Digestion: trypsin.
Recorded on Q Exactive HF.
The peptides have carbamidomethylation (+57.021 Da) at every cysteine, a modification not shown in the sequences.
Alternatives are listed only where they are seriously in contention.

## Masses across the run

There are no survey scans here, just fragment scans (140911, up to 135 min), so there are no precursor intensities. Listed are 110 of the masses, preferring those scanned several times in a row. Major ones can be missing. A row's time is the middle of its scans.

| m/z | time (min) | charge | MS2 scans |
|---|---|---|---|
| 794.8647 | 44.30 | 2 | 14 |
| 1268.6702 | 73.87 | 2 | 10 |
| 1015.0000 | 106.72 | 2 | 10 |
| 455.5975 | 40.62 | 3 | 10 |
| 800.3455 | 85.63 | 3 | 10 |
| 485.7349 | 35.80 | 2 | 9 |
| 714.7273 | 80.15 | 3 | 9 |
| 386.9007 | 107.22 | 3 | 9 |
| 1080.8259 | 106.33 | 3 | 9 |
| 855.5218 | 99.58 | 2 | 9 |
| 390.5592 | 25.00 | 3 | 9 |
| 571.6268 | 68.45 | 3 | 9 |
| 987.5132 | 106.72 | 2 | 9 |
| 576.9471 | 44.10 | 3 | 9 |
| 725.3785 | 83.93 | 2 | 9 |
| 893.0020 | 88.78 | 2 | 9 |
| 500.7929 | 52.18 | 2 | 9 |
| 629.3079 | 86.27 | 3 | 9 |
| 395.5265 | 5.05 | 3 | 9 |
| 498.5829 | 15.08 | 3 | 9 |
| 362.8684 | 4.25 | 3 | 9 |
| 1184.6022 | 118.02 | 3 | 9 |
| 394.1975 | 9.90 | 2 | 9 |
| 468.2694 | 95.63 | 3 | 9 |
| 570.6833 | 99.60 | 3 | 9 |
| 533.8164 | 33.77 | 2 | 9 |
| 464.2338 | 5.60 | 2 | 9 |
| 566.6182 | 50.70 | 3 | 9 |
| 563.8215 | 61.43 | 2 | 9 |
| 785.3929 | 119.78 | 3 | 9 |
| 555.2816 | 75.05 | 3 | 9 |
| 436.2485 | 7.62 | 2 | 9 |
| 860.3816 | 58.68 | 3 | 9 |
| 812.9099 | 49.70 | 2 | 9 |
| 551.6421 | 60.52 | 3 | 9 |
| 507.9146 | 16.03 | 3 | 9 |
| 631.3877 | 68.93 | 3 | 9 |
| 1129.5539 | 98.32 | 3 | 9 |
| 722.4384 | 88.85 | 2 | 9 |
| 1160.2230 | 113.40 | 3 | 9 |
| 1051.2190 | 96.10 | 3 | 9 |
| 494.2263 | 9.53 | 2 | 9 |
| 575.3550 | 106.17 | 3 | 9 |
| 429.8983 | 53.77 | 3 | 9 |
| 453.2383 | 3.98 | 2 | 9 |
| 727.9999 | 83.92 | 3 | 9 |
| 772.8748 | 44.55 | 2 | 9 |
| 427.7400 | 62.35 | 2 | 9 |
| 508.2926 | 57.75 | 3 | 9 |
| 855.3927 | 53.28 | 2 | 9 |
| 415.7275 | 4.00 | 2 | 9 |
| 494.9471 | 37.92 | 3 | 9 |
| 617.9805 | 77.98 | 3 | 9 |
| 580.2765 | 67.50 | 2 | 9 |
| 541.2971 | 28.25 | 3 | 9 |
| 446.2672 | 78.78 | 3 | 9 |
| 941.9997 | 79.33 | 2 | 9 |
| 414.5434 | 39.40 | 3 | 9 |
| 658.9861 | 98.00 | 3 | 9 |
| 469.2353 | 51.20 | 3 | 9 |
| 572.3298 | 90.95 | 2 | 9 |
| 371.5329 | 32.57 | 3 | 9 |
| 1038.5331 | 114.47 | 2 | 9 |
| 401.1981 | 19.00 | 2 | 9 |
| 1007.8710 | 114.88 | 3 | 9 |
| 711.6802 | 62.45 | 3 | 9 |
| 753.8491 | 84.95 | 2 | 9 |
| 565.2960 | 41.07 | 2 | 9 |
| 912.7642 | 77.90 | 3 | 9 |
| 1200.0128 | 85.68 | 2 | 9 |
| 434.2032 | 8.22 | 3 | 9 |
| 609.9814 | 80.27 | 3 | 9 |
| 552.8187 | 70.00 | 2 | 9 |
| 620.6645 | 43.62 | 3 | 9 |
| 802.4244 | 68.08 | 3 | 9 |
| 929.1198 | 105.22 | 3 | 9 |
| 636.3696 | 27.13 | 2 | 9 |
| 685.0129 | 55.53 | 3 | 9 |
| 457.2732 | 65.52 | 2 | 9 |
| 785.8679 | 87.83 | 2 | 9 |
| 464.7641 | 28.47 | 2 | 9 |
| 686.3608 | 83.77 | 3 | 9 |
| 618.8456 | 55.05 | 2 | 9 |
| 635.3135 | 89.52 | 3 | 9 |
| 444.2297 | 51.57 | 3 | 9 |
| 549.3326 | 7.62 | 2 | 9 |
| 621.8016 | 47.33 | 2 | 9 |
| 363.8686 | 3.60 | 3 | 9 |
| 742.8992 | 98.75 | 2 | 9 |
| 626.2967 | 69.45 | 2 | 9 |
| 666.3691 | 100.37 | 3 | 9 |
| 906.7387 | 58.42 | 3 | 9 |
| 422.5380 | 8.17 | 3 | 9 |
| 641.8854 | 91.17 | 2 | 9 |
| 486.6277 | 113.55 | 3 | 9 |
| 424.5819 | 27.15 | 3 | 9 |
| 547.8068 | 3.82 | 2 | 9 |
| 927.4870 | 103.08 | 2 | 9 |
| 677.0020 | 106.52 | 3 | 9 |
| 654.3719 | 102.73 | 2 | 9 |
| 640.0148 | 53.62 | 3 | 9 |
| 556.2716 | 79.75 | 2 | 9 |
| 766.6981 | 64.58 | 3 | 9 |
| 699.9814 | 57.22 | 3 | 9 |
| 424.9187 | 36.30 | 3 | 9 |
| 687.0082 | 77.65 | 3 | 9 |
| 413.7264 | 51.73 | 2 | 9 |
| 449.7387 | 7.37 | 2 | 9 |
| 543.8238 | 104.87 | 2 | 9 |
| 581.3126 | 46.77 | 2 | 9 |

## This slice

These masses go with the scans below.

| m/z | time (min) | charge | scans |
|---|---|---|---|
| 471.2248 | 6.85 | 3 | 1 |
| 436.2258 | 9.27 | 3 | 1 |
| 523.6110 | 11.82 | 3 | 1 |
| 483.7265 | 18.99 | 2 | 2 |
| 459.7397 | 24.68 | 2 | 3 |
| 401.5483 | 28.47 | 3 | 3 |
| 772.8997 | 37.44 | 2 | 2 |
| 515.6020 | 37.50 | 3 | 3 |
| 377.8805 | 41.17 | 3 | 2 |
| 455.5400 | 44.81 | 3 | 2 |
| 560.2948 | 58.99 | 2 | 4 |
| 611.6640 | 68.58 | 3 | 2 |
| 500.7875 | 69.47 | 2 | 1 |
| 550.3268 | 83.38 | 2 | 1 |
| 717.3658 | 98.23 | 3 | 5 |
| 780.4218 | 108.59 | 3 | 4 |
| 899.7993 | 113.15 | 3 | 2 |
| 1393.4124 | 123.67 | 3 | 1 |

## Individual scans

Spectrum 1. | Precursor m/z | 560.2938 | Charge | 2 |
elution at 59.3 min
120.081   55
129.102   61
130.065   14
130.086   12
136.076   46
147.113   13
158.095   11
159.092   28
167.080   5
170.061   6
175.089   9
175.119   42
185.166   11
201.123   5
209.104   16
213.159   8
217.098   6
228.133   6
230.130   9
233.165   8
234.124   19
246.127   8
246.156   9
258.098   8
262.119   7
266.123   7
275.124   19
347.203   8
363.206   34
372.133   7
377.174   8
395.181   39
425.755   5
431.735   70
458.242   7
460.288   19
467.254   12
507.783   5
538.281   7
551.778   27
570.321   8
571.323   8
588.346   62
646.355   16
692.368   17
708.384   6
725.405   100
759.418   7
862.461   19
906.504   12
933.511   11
Fragment matches: 175.12 y1, 246.16 y2, 347.20 y3, 460.29 y4, 588.35 y5, 725.41 y6, 363.21 y6²⁺, 862.46 y7, 431.74 y7²⁺, 467.25 y8²⁺, 395.18 b3, 158.10 y1-NH3, 571.32 y5-NH3, 708.38 y6-NH3, 377.17 b3-H2O, 230.13 a2, 551.78 p-NH3²⁺, 209.10 int(AH), 266.12 int(HQ), 275.12 int(HH), 159.09 Imm-W
Candidate: WAHHQLTAR 0.99

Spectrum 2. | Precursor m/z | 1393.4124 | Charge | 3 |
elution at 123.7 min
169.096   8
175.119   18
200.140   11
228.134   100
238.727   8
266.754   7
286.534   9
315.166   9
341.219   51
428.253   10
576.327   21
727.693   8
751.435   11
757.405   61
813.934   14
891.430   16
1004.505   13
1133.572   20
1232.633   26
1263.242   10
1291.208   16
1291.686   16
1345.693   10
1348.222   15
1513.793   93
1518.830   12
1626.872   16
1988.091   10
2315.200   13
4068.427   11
Fragment matches: 175.12 y1, 576.33 y4, 891.43 y7, 1004.51 y8, 1133.57 y9, 1232.63 y10, 1345.69 y11, 1513.79 y13, 757.41 y13²⁺, 1626.87 y14, 813.93 y14²⁺, 1291.21 y23²⁺, 1518.83 y27²⁺, 228.13 b2, 341.22 b3, 751.44 b7-NH3, 200.14 a2, 169.10 int(PA), 315.17 int(ISN), 428.25 int(NIIS)
Candidate: LNIISNLDCVNEVIGIQQLSQSLLPAIVELAEDSKWR 0.90

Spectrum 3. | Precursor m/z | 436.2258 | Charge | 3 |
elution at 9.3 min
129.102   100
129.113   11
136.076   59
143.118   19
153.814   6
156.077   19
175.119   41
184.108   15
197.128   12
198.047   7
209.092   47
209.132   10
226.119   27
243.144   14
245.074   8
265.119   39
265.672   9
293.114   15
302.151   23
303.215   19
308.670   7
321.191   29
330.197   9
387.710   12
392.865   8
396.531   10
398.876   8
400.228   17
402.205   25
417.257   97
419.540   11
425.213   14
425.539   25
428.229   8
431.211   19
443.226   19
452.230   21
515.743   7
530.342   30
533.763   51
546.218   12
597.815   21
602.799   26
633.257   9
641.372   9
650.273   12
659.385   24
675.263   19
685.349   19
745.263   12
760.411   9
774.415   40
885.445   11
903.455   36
Fragment matches: no ion series assigned
Candidate: not identified
Seems to contain ions of: NKYEDEINKR (3+), giving 175.12 y1, 243.14 b2, 303.22 y2, 417.26 y3, 530.34 y4, 659.39 y5, 774.42 y6, 903.46 y7

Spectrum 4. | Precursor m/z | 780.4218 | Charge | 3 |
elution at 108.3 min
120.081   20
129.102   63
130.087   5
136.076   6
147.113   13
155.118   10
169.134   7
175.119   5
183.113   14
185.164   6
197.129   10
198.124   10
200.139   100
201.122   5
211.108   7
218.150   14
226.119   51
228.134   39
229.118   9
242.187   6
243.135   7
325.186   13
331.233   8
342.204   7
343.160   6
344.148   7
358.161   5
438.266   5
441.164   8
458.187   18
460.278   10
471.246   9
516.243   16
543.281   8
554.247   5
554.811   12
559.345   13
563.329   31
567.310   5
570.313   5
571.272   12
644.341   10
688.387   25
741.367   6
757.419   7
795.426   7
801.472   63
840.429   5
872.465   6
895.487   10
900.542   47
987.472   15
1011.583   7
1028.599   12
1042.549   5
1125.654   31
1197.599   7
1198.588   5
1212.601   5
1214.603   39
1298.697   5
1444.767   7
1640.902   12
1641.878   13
Fragment matches: 147.11 y1, 218.15 y2, 331.23 y3, 460.28 y4, 559.35 y5, 688.39 y6, 801.47 y7, 900.54 y8, 1028.60 y9, 1125.65 y10, 563.33 y10²⁺, 1444.77 y13, 1640.90 y15, 228.13 b2, 343.16 b3, 458.19 b4, 571.27 b5, 895.49 b8, 1042.55 b9, 1214.60 b11, 129.10 y1-H2O, 130.09 y1-NH3, 201.12 y2-NH3, 554.81 y10-NH3²⁺, 211.11 b2-NH3, 441.16 b4-NH3, 554.25 b5-NH3, 200.14 a2, 543.28 a5, 169.13 int(PV-CO), 197.13 int(PV), 198.12 int(PQ-CO), 226.12 int(PQ), 229.12 int(LD), 242.19 int(LK), 243.14 int(IE), 325.19 int(PQV), 342.20 int(VIE), 358.16 int(EVE), 471.25 int(IEVE), 516.24 int(PVFGD), 567.31 int(PQVIE), 120.08 Imm-F
Candidate: NLDDLKPVFGDPQVIEVELAK 0.99

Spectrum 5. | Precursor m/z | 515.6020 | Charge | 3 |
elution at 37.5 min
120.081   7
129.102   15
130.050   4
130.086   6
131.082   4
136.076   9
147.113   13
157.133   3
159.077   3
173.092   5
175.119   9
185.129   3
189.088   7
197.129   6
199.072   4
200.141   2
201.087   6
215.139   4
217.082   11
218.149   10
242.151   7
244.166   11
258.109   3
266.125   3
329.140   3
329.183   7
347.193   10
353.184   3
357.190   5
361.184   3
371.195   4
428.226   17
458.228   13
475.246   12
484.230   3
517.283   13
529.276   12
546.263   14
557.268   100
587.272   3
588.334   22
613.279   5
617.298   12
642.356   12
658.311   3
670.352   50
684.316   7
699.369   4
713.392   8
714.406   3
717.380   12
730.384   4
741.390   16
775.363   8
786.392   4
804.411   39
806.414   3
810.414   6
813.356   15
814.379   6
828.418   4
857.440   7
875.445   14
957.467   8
Fragment matches: 147.11 y1, 218.15 y2, 347.19 y3, 475.25 y4, 588.33 y5, 717.38 y6, 804.41 y7, 875.45 y8, 357.19 b3, 428.23 b4, 557.27 b5, 670.35 b6, 741.39 b7, 371.20 b7²⁺, 828.42 b8, 957.47 b9, 129.10 y1-H2O, 130.09 y1-NH3, 200.14 y2-H2O, 329.18 y3-H2O, 458.23 y4-NH3, 699.37 y6-H2O, 786.39 y7-H2O, 857.44 y8-H2O, 810.41 b8-H2O, 529.28 a5, 642.36 a6, 713.39 a7, 131.08 int(AS-CO), 157.13 int(LA-CO), 159.08 int(AS), 173.09 int(AE-CO), 185.13 int(LA), 189.09 int(SE-CO), 199.07 int(SE-H2O), 201.09 int(AE), 217.08 int(SE), 242.15 int(LQ), 258.11 int(QE)
Candidate: RAEAELASELQEAK 0.99

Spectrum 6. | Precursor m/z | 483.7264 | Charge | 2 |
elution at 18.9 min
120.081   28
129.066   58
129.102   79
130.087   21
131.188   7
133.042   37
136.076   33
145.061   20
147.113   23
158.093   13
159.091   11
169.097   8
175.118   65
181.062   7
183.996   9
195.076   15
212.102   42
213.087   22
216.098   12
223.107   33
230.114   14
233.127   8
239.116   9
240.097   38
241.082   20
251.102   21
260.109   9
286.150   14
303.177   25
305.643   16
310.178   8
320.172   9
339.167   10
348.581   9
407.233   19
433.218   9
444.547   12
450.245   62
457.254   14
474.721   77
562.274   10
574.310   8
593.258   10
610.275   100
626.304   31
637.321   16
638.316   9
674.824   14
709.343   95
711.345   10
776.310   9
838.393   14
Fragment matches: 175.12 y1, 303.18 y2, 450.25 y3, 610.28 y4, 305.64 y4²⁺, 709.34 y5, 838.39 y6, 158.09 y1-NH3, 286.15 y2-NH3, 433.22 y3-NH3, 240.10 b2-H2O, 241.08 b2-NH3, 339.17 b3-H2O, 230.11 a2, 474.72 p-H2O²⁺, 120.08 Imm-F, 133.04 Imm-C(cam)
Candidate: QEVCFQR 0.99

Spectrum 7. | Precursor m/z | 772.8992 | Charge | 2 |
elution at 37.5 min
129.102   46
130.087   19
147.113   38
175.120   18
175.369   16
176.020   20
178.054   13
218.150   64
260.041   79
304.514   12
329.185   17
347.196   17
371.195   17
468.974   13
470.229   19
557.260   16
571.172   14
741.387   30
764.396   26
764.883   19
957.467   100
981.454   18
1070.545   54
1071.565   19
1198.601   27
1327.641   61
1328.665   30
The same neutral mass as scan 5, at another charge and at about the same time. Shared peaks include that scan's b5, b7, b7²⁺, b9, y1, y2 and y3.
Fragment matches: 147.11 y1, 218.15 y2, 347.20 y3, 557.26 b5, 741.39 b7, 371.20 b7²⁺, 957.47 b9, 1070.55 b10, 1198.60 b11, 1327.64 b12, 129.10 y1-H2O, 130.09 y1-NH3, 329.19 y3-H2O, 470.23 b9-H2O²⁺, 764.40 p-NH3²⁺
Candidate: RAEAELASELQEAK 0.99

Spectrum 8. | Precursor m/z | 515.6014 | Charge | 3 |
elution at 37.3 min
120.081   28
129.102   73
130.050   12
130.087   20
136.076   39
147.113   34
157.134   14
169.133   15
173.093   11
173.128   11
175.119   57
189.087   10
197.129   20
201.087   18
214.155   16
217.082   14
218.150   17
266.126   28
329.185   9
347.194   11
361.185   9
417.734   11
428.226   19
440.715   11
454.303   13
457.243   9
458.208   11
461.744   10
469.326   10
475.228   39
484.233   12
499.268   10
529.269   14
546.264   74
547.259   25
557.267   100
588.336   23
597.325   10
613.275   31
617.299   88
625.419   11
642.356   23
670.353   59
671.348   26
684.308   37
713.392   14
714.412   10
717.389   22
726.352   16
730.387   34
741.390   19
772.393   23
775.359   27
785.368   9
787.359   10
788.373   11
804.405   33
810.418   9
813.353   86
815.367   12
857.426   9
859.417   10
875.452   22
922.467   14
Same neutral mass as scan 7, at another charge and at about the same time. Shared peaks include that scan's b5, b7, y1, y2 and y3.
Fragment matches: 147.11 y1, 218.15 y2, 347.19 y3, 588.34 y5, 804.41 y7, 875.45 y8, 428.23 b4, 557.27 b5, 670.35 b6, 741.39 b7, 129.10 y1-H2O, 130.09 y1-NH3, 329.19 y3-H2O, 457.24 y4-H2O, 810.42 b8-H2O, 642.36 a6, 713.39 a7
Candidate: RAEAELASELQEAK 0.99

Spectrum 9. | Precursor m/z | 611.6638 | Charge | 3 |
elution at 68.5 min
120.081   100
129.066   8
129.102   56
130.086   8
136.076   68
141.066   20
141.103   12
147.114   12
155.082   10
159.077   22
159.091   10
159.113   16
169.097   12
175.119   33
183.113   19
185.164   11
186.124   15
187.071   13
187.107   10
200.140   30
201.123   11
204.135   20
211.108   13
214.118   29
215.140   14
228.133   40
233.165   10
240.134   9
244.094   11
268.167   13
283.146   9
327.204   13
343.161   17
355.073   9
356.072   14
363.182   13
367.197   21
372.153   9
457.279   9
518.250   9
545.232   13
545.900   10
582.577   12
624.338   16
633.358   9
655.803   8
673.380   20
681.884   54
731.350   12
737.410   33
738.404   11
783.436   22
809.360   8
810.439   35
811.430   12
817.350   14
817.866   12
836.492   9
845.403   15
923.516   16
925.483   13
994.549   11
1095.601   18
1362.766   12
Fragment matches: 175.12 y1, 673.38 y5, 810.44 y6, 923.52 y7, 994.55 y8, 1095.60 y9, 633.36 y11²⁺, 1362.77 y12, 681.88 y12²⁺, 214.12 b2, 343.16 b3, 737.41 y13-NH3²⁺, 186.12 a2, 268.17 int(PGL), 372.15 int(NEQ), 120.08 Imm-F
Candidate: VNEQPGLTAIHTLFHR 0.99

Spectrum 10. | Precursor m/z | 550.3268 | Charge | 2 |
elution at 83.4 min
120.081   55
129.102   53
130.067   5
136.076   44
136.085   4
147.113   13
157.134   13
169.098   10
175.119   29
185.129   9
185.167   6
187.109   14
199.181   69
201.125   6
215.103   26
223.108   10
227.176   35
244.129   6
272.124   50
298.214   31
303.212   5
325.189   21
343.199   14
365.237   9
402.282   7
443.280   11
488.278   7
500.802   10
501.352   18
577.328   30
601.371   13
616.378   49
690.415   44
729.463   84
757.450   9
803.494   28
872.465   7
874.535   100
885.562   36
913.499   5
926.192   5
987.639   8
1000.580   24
Fragment matches: 147.11 y1, 303.21 y2, 402.28 y3, 501.35 y4, 616.38 y5, 729.46 y6, 365.24 y6²⁺, 443.28 y8²⁺, 1000.58 y9, 215.10 b2, 272.12 b3, 129.10 y1-H2O, 187.11 a2, 244.13 a3
Candidate: VDGVLDVVRK 0.99

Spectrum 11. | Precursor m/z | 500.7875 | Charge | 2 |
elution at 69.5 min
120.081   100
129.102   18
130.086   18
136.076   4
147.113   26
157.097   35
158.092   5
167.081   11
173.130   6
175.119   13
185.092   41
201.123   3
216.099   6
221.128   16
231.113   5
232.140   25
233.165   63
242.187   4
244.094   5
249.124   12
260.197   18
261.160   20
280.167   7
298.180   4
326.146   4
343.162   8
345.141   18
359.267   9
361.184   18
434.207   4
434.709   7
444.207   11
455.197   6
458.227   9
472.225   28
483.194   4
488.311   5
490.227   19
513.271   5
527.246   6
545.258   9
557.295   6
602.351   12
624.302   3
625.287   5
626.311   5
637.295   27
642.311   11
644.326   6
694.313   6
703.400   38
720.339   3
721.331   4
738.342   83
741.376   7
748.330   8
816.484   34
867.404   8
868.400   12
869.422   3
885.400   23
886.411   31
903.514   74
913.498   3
Fragment matches: 147.11 y1, 260.20 y2, 359.27 y3, 488.31 y4, 602.35 y5, 703.40 y6, 816.48 y7, 903.51 y8, 185.09 b2, 298.18 b3, 513.27 b5, 642.31 b6, 741.38 b7, 129.10 y1-H2O, 130.09 y1-NH3, 242.19 y2-H2O, 167.08 b2-H2O, 280.17 b3-H2O, 624.30 b6-H2O, 625.29 b6-NH3, 157.10 a2, 343.16 int(NEV), 345.14 int(TNE), 444.21 int(TNEV), 458.23 int(ITNE)
Candidate: PSITNEVLK 0.99

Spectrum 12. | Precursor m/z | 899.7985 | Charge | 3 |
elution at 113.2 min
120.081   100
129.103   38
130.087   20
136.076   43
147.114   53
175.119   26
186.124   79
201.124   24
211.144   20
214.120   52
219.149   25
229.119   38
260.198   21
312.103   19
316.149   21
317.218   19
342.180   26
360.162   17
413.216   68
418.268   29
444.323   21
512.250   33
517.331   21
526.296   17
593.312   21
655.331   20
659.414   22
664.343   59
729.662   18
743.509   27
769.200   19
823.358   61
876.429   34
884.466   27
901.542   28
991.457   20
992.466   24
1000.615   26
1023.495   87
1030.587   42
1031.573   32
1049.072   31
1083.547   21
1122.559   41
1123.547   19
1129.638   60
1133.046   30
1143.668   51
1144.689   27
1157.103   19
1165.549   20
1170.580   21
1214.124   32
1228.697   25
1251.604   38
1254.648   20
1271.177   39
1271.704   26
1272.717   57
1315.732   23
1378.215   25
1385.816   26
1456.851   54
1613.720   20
Fragment matches: 147.11 y1, 260.20 y2, 317.22 y3, 418.27 y4, 517.33 y5, 743.51 y7, 1000.62 y9, 1129.64 y10, 1228.70 y11, 1315.73 y12, 593.31 b6, 664.34 b7, 876.43 b9, 1023.50 b10, 512.25 b10²⁺, 1122.56 b11, 1251.60 b12, 129.10 y1-H2O, 130.09 y1-NH3, 201.12 y4-NH3²⁺, 316.15 int(SVE), 360.16 int(VEM), 120.08 Imm-F
Candidate: AAIHAEAPDFVEMSVEQEILVTGIK 0.99

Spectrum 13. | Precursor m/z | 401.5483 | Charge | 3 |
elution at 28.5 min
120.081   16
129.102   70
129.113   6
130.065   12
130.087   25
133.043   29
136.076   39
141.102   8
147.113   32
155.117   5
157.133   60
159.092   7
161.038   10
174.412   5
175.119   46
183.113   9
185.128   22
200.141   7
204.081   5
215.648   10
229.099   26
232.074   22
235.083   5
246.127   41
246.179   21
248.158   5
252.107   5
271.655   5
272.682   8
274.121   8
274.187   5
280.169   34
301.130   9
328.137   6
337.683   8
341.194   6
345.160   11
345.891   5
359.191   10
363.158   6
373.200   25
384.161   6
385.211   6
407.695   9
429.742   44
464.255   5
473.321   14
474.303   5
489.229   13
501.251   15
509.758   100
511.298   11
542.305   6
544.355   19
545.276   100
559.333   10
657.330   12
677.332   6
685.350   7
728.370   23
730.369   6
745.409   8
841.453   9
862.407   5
Fragment matches: 175.12 y1, 559.33 y4, 280.17 y4²⁺, 429.74 y7²⁺, 509.76 y8²⁺, 545.28 y9²⁺, 185.13 b2, 345.16 b3, 542.31 y4-NH3, 271.66 y4-NH3²⁺, 841.45 y7-NH3, 501.25 y8-NH3²⁺, 157.13 a2, 204.08 int(AC-CO), 232.07 int(AC), 129.11 Imm-R, 133.04 Imm-C(cam)
Candidate: LACEAVLRDR 0.80

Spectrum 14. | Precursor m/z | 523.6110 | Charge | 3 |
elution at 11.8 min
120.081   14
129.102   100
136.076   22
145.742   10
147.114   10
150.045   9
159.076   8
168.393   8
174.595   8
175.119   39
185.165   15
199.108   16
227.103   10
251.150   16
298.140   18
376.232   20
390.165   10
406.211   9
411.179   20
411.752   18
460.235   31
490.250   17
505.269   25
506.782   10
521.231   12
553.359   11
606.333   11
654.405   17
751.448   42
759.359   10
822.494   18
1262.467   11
Fragment matches: 175.12 y1, 553.36 y4, 654.41 y5, 751.45 y6, 376.23 y6²⁺, 822.49 y7, 411.75 y7²⁺, 606.33 y10²⁺, 521.23 b4, 298.14 int(PEA), 390.17 int(YPE), 406.21 int(NKY), 136.08 Imm-Y
Candidate: DNKYPEAPTLHKR 0.99

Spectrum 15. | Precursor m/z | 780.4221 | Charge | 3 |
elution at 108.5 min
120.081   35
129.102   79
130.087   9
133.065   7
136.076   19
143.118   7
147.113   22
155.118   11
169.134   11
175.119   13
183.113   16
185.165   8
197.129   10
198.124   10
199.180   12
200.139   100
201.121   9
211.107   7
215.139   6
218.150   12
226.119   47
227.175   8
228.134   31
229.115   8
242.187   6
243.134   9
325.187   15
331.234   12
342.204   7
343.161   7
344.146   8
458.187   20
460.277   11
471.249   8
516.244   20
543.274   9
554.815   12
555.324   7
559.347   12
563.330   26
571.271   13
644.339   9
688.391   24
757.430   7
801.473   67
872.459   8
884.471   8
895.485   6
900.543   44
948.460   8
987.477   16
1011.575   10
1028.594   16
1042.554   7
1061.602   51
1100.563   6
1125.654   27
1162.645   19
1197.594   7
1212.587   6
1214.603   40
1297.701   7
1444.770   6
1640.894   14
Same precursor as scan 4 and at about the same time. The peaks in common include that scan's y6, y7, y8, y9, y10, y10²⁺, y13 and y15.
Fragment matches: 147.11 y1, 218.15 y2, 331.23 y3, 460.28 y4, 559.35 y5, 688.39 y6, 801.47 y7, 900.54 y8, 1028.59 y9, 1125.65 y10, 563.33 y10²⁺, 1297.70 y12, 1444.77 y13, 1640.89 y15, 228.13 b2, 343.16 b3, 458.19 b4, 571.27 b5, 895.49 b8, 1042.55 b9, 1214.60 b11, 129.10 y1-H2O, 130.09 y1-NH3, 201.12 y2-NH3, 1011.58 y9-NH3, 554.82 y10-NH3²⁺, 211.11 b2-NH3, 1197.59 b11-NH3, 200.14 a2, 543.27 a5, 169.13 int(PV-CO), 197.13 int(PV), 198.12 int(PQ-CO), 215.14 int(IE-CO), 226.12 int(PQ), 242.19 int(LK), 243.13 int(IE), 325.19 int(PQV), 342.20 int(VIE), 344.15 int(LDD), 471.25 int(IEVE), 516.24 int(PVFGD), 120.08 Imm-F
Candidate: NLDDLKPVFGDPQVIEVELAK 0.99

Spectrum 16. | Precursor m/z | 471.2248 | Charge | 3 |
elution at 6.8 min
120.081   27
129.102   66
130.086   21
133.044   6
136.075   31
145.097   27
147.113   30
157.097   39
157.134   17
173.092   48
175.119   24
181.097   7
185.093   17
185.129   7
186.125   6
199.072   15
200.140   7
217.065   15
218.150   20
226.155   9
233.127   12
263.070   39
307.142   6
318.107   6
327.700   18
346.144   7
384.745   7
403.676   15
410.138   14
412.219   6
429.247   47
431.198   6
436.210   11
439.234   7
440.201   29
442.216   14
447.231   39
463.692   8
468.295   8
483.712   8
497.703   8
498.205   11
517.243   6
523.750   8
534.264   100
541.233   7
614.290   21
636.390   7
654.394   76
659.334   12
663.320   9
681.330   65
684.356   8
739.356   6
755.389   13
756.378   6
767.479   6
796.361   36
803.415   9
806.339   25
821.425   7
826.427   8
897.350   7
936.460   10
Fragment matches: 147.11 y1, 218.15 y2, 468.30 y4, 684.36 y6, 821.43 y7, 936.46 y8, 614.29 y10²⁺, 442.22 y11³⁺, 185.09 b2, 129.10 y1-H2O, 130.09 y1-NH3, 200.14 y2-H2O, 803.42 y7-H2O, 523.75 y9-H2O²⁺, 463.69 b8-H2O²⁺, 157.10 a2, 136.08 Imm-Y
Candidate: SPYQDHTDHLAK 0.99

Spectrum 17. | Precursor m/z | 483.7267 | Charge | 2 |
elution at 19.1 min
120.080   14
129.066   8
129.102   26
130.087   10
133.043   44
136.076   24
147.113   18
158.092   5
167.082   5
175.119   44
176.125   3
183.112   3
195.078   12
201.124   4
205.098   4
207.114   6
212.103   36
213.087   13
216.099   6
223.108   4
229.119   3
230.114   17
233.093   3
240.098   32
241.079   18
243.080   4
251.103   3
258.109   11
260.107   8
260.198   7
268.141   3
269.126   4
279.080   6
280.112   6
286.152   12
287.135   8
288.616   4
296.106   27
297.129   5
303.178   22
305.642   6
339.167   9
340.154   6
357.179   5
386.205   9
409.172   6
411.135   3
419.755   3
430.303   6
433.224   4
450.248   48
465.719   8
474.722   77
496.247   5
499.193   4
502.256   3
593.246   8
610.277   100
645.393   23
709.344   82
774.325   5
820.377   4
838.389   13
The same precursor as scan 6 and at about the same time. Recurring here: scan 6's y1, y2, y3, y4, y4²⁺, y5 and y6.
Fragment matches: 175.12 y1, 303.18 y2, 450.25 y3, 610.28 y4, 305.64 y4²⁺, 709.34 y5, 838.39 y6, 258.11 b2, 357.18 b3, 158.09 y1-NH3, 286.15 y2-NH3, 433.22 y3-NH3, 593.25 y4-NH3, 297.13 y4-NH3²⁺, 820.38 y6-H2O, 240.10 b2-H2O, 241.08 b2-NH3, 339.17 b3-H2O, 340.15 b3-NH3, 499.19 b4-H2O, 774.33 b6-H2O, 230.11 a2, 474.72 p-H2O²⁺, 201.12 int(EV-CO), 229.12 int(EV), 260.11 int(VC), 120.08 Imm-F, 133.04 Imm-C(cam)
Candidate: QEVCFQR 0.99

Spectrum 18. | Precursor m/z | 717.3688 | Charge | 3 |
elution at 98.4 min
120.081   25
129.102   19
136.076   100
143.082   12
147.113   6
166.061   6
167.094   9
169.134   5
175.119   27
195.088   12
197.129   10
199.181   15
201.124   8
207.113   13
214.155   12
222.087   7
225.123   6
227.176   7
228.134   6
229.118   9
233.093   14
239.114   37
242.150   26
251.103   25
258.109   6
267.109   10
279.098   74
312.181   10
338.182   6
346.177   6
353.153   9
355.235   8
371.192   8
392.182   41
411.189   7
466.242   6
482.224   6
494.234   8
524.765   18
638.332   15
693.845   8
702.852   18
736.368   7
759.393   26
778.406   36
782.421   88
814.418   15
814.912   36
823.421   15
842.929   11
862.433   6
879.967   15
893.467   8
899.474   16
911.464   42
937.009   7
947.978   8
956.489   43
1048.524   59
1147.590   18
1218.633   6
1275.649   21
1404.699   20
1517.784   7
Fragment matches: 175.12 y1, 338.18 y2, 782.42 y6, 911.46 y7, 1048.52 y8, 524.77 y8²⁺, 1147.59 y9, 1218.63 y10, 1275.65 y11, 638.33 y11²⁺, 1404.70 y12, 702.85 y12²⁺, 1517.78 y13, 759.39 y13²⁺, 823.42 y14²⁺, 879.97 y15²⁺, 279.10 b2, 392.18 b3, 693.85 y12-H2O²⁺, 814.42 y14-H2O²⁺, 814.91 y14-NH3²⁺, 251.10 a2, 199.18 int(LL-CO), 201.12 int(DL-CO), 214.16 int(LQ-CO), 227.18 int(LL), 228.13 int(GAV), 229.12 int(DL), 239.11 int(HE-CO), 242.15 int(LQ), 258.11 int(EGA), 267.11 int(HE), 346.18 int(PTF), 355.24 int(LLQ), 371.19 int(QIE), 120.08 Imm-F, 136.08 Imm-Y
Candidate: YDLLQIEGAVHEPTFVYR 0.99

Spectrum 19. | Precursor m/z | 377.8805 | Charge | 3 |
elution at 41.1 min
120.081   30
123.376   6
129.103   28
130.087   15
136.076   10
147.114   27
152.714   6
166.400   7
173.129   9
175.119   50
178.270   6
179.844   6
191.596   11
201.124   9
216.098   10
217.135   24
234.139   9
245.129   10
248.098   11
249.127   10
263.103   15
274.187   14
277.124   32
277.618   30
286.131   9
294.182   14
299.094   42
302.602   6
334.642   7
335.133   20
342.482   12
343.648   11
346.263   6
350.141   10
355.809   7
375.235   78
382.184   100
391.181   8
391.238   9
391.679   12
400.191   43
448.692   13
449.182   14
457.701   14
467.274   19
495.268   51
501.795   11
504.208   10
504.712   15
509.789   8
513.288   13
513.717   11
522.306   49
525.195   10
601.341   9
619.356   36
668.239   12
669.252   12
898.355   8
Fragment matches: 175.12 y1, 274.19 y2, 375.24 y3, 522.31 y4, 619.36 y5, 501.80 y8²⁺, 400.19 b3, 601.34 y5-H2O, 382.18 b3-H2O, 191.60 b3-H2O²⁺, 495.27 b4-H2O, 216.10 a2, 173.13 int(TV-CO), 201.12 int(TV), 217.14 int(PF-CO), 245.13 int(PF), 120.08 Imm-F
Candidate: ENRLPFTVR 0.99

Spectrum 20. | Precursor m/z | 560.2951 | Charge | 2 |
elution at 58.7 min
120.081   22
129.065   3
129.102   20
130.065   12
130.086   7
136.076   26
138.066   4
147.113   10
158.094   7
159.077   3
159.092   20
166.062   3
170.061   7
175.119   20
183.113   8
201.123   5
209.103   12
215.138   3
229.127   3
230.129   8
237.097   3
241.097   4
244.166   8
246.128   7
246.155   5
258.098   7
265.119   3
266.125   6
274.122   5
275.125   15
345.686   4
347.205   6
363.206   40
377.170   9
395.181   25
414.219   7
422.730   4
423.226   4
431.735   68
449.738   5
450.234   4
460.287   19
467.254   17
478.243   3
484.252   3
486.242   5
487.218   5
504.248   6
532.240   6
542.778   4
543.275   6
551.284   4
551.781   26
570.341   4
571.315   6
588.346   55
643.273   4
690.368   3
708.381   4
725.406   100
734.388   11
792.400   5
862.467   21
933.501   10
Same precursor as scan 1. The peaks in common include scan 1's y3, y4, y5, y6, y6²⁺, y7, y7²⁺ and y8²⁺.
Fragment matches: 175.12 y1, 246.16 y2, 347.21 y3, 460.29 y4, 588.35 y5, 725.41 y6, 363.21 y6²⁺, 862.47 y7, 431.74 y7²⁺, 933.50 y8, 467.25 y8²⁺, 395.18 b3, 532.24 b4, 158.09 y1-NH3, 229.13 y2-NH3, 570.34 y5-H2O, 571.32 y5-NH3, 708.38 y6-NH3, 422.73 y7-H2O²⁺, 423.23 y7-NH3²⁺, 377.17 b3-H2O, 643.27 b5-NH3, 230.13 a2, 504.25 a4, 551.28 p-H2O²⁺, 551.78 p-NH3²⁺, 209.10 int(AH), 215.14 int(LT), 266.13 int(HQ), 275.13 int(HH), 159.09 Imm-W
Candidate: WAHHQLTAR 0.99

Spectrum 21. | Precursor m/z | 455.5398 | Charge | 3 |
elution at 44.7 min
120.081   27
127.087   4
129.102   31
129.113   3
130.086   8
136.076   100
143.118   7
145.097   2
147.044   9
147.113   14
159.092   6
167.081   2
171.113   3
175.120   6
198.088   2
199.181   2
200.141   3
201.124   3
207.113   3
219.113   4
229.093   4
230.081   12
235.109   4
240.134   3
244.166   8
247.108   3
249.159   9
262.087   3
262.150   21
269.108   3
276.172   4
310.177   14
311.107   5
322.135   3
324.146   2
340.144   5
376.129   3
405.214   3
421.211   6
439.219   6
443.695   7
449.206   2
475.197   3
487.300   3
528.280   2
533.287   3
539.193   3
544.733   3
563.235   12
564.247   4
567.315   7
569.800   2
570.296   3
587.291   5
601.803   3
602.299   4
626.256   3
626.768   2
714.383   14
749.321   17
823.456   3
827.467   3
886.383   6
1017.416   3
Fragment matches: 175.12 y1, 262.15 y2, 563.24 y5, 749.32 y6, 886.38 y7, 443.70 y7²⁺, 1017.42 y8, 544.73 y9²⁺, 626.26 y10²⁺, 249.16 a2, 207.11 int(YA-CO), 235.11 int(YA), 269.11 int(MH), 324.15 int(HW), 340.14 int(AMH), 129.11 Imm-R, 136.08 Imm-Y, 159.09 Imm-W
Candidate: IYAMHWGEDSR 0.99

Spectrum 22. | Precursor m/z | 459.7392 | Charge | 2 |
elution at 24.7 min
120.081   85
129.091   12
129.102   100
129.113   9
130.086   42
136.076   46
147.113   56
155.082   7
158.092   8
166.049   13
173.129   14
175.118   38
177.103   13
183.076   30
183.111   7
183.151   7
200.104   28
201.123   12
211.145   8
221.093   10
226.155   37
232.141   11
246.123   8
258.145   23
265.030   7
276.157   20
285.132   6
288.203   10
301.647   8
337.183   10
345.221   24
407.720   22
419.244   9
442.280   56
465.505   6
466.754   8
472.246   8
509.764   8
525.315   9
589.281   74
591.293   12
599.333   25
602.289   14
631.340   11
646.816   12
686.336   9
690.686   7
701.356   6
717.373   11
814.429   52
Fragment matches: no ion series assigned
Candidate: no reliable match

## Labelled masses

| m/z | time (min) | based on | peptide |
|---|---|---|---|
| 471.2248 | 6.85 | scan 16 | SPYQDHTDHLAK |
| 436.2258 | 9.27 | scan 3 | unlabelled |
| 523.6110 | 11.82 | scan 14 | DNKYPEAPTLHKR |
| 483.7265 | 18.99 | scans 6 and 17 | QEVCFQR |
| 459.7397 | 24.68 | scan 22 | unlabelled |
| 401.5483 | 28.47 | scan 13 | LACEAVLRDR (uncertain) |
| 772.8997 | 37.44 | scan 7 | RAEAELASELQEAK |
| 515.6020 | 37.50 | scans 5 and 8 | RAEAELASELQEAK |
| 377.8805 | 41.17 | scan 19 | ENRLPFTVR |
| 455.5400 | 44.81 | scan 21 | IYAMHWGEDSR |
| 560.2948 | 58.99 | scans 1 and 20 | WAHHQLTAR |
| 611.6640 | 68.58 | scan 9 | VNEQPGLTAIHTLFHR |
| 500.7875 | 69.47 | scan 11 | PSITNEVLK |
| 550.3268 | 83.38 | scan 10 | VDGVLDVVRK |
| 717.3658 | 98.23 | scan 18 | YDLLQIEGAVHEPTFVYR |
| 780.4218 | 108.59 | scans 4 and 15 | NLDDLKPVFGDPQVIEVELAK |
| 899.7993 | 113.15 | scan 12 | AAIHAEAPDFVEMSVEQEILVTGIK |
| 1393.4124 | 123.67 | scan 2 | LNIISNLDCVNEVIGIQQLSQSLLPAIVELAEDSKWR |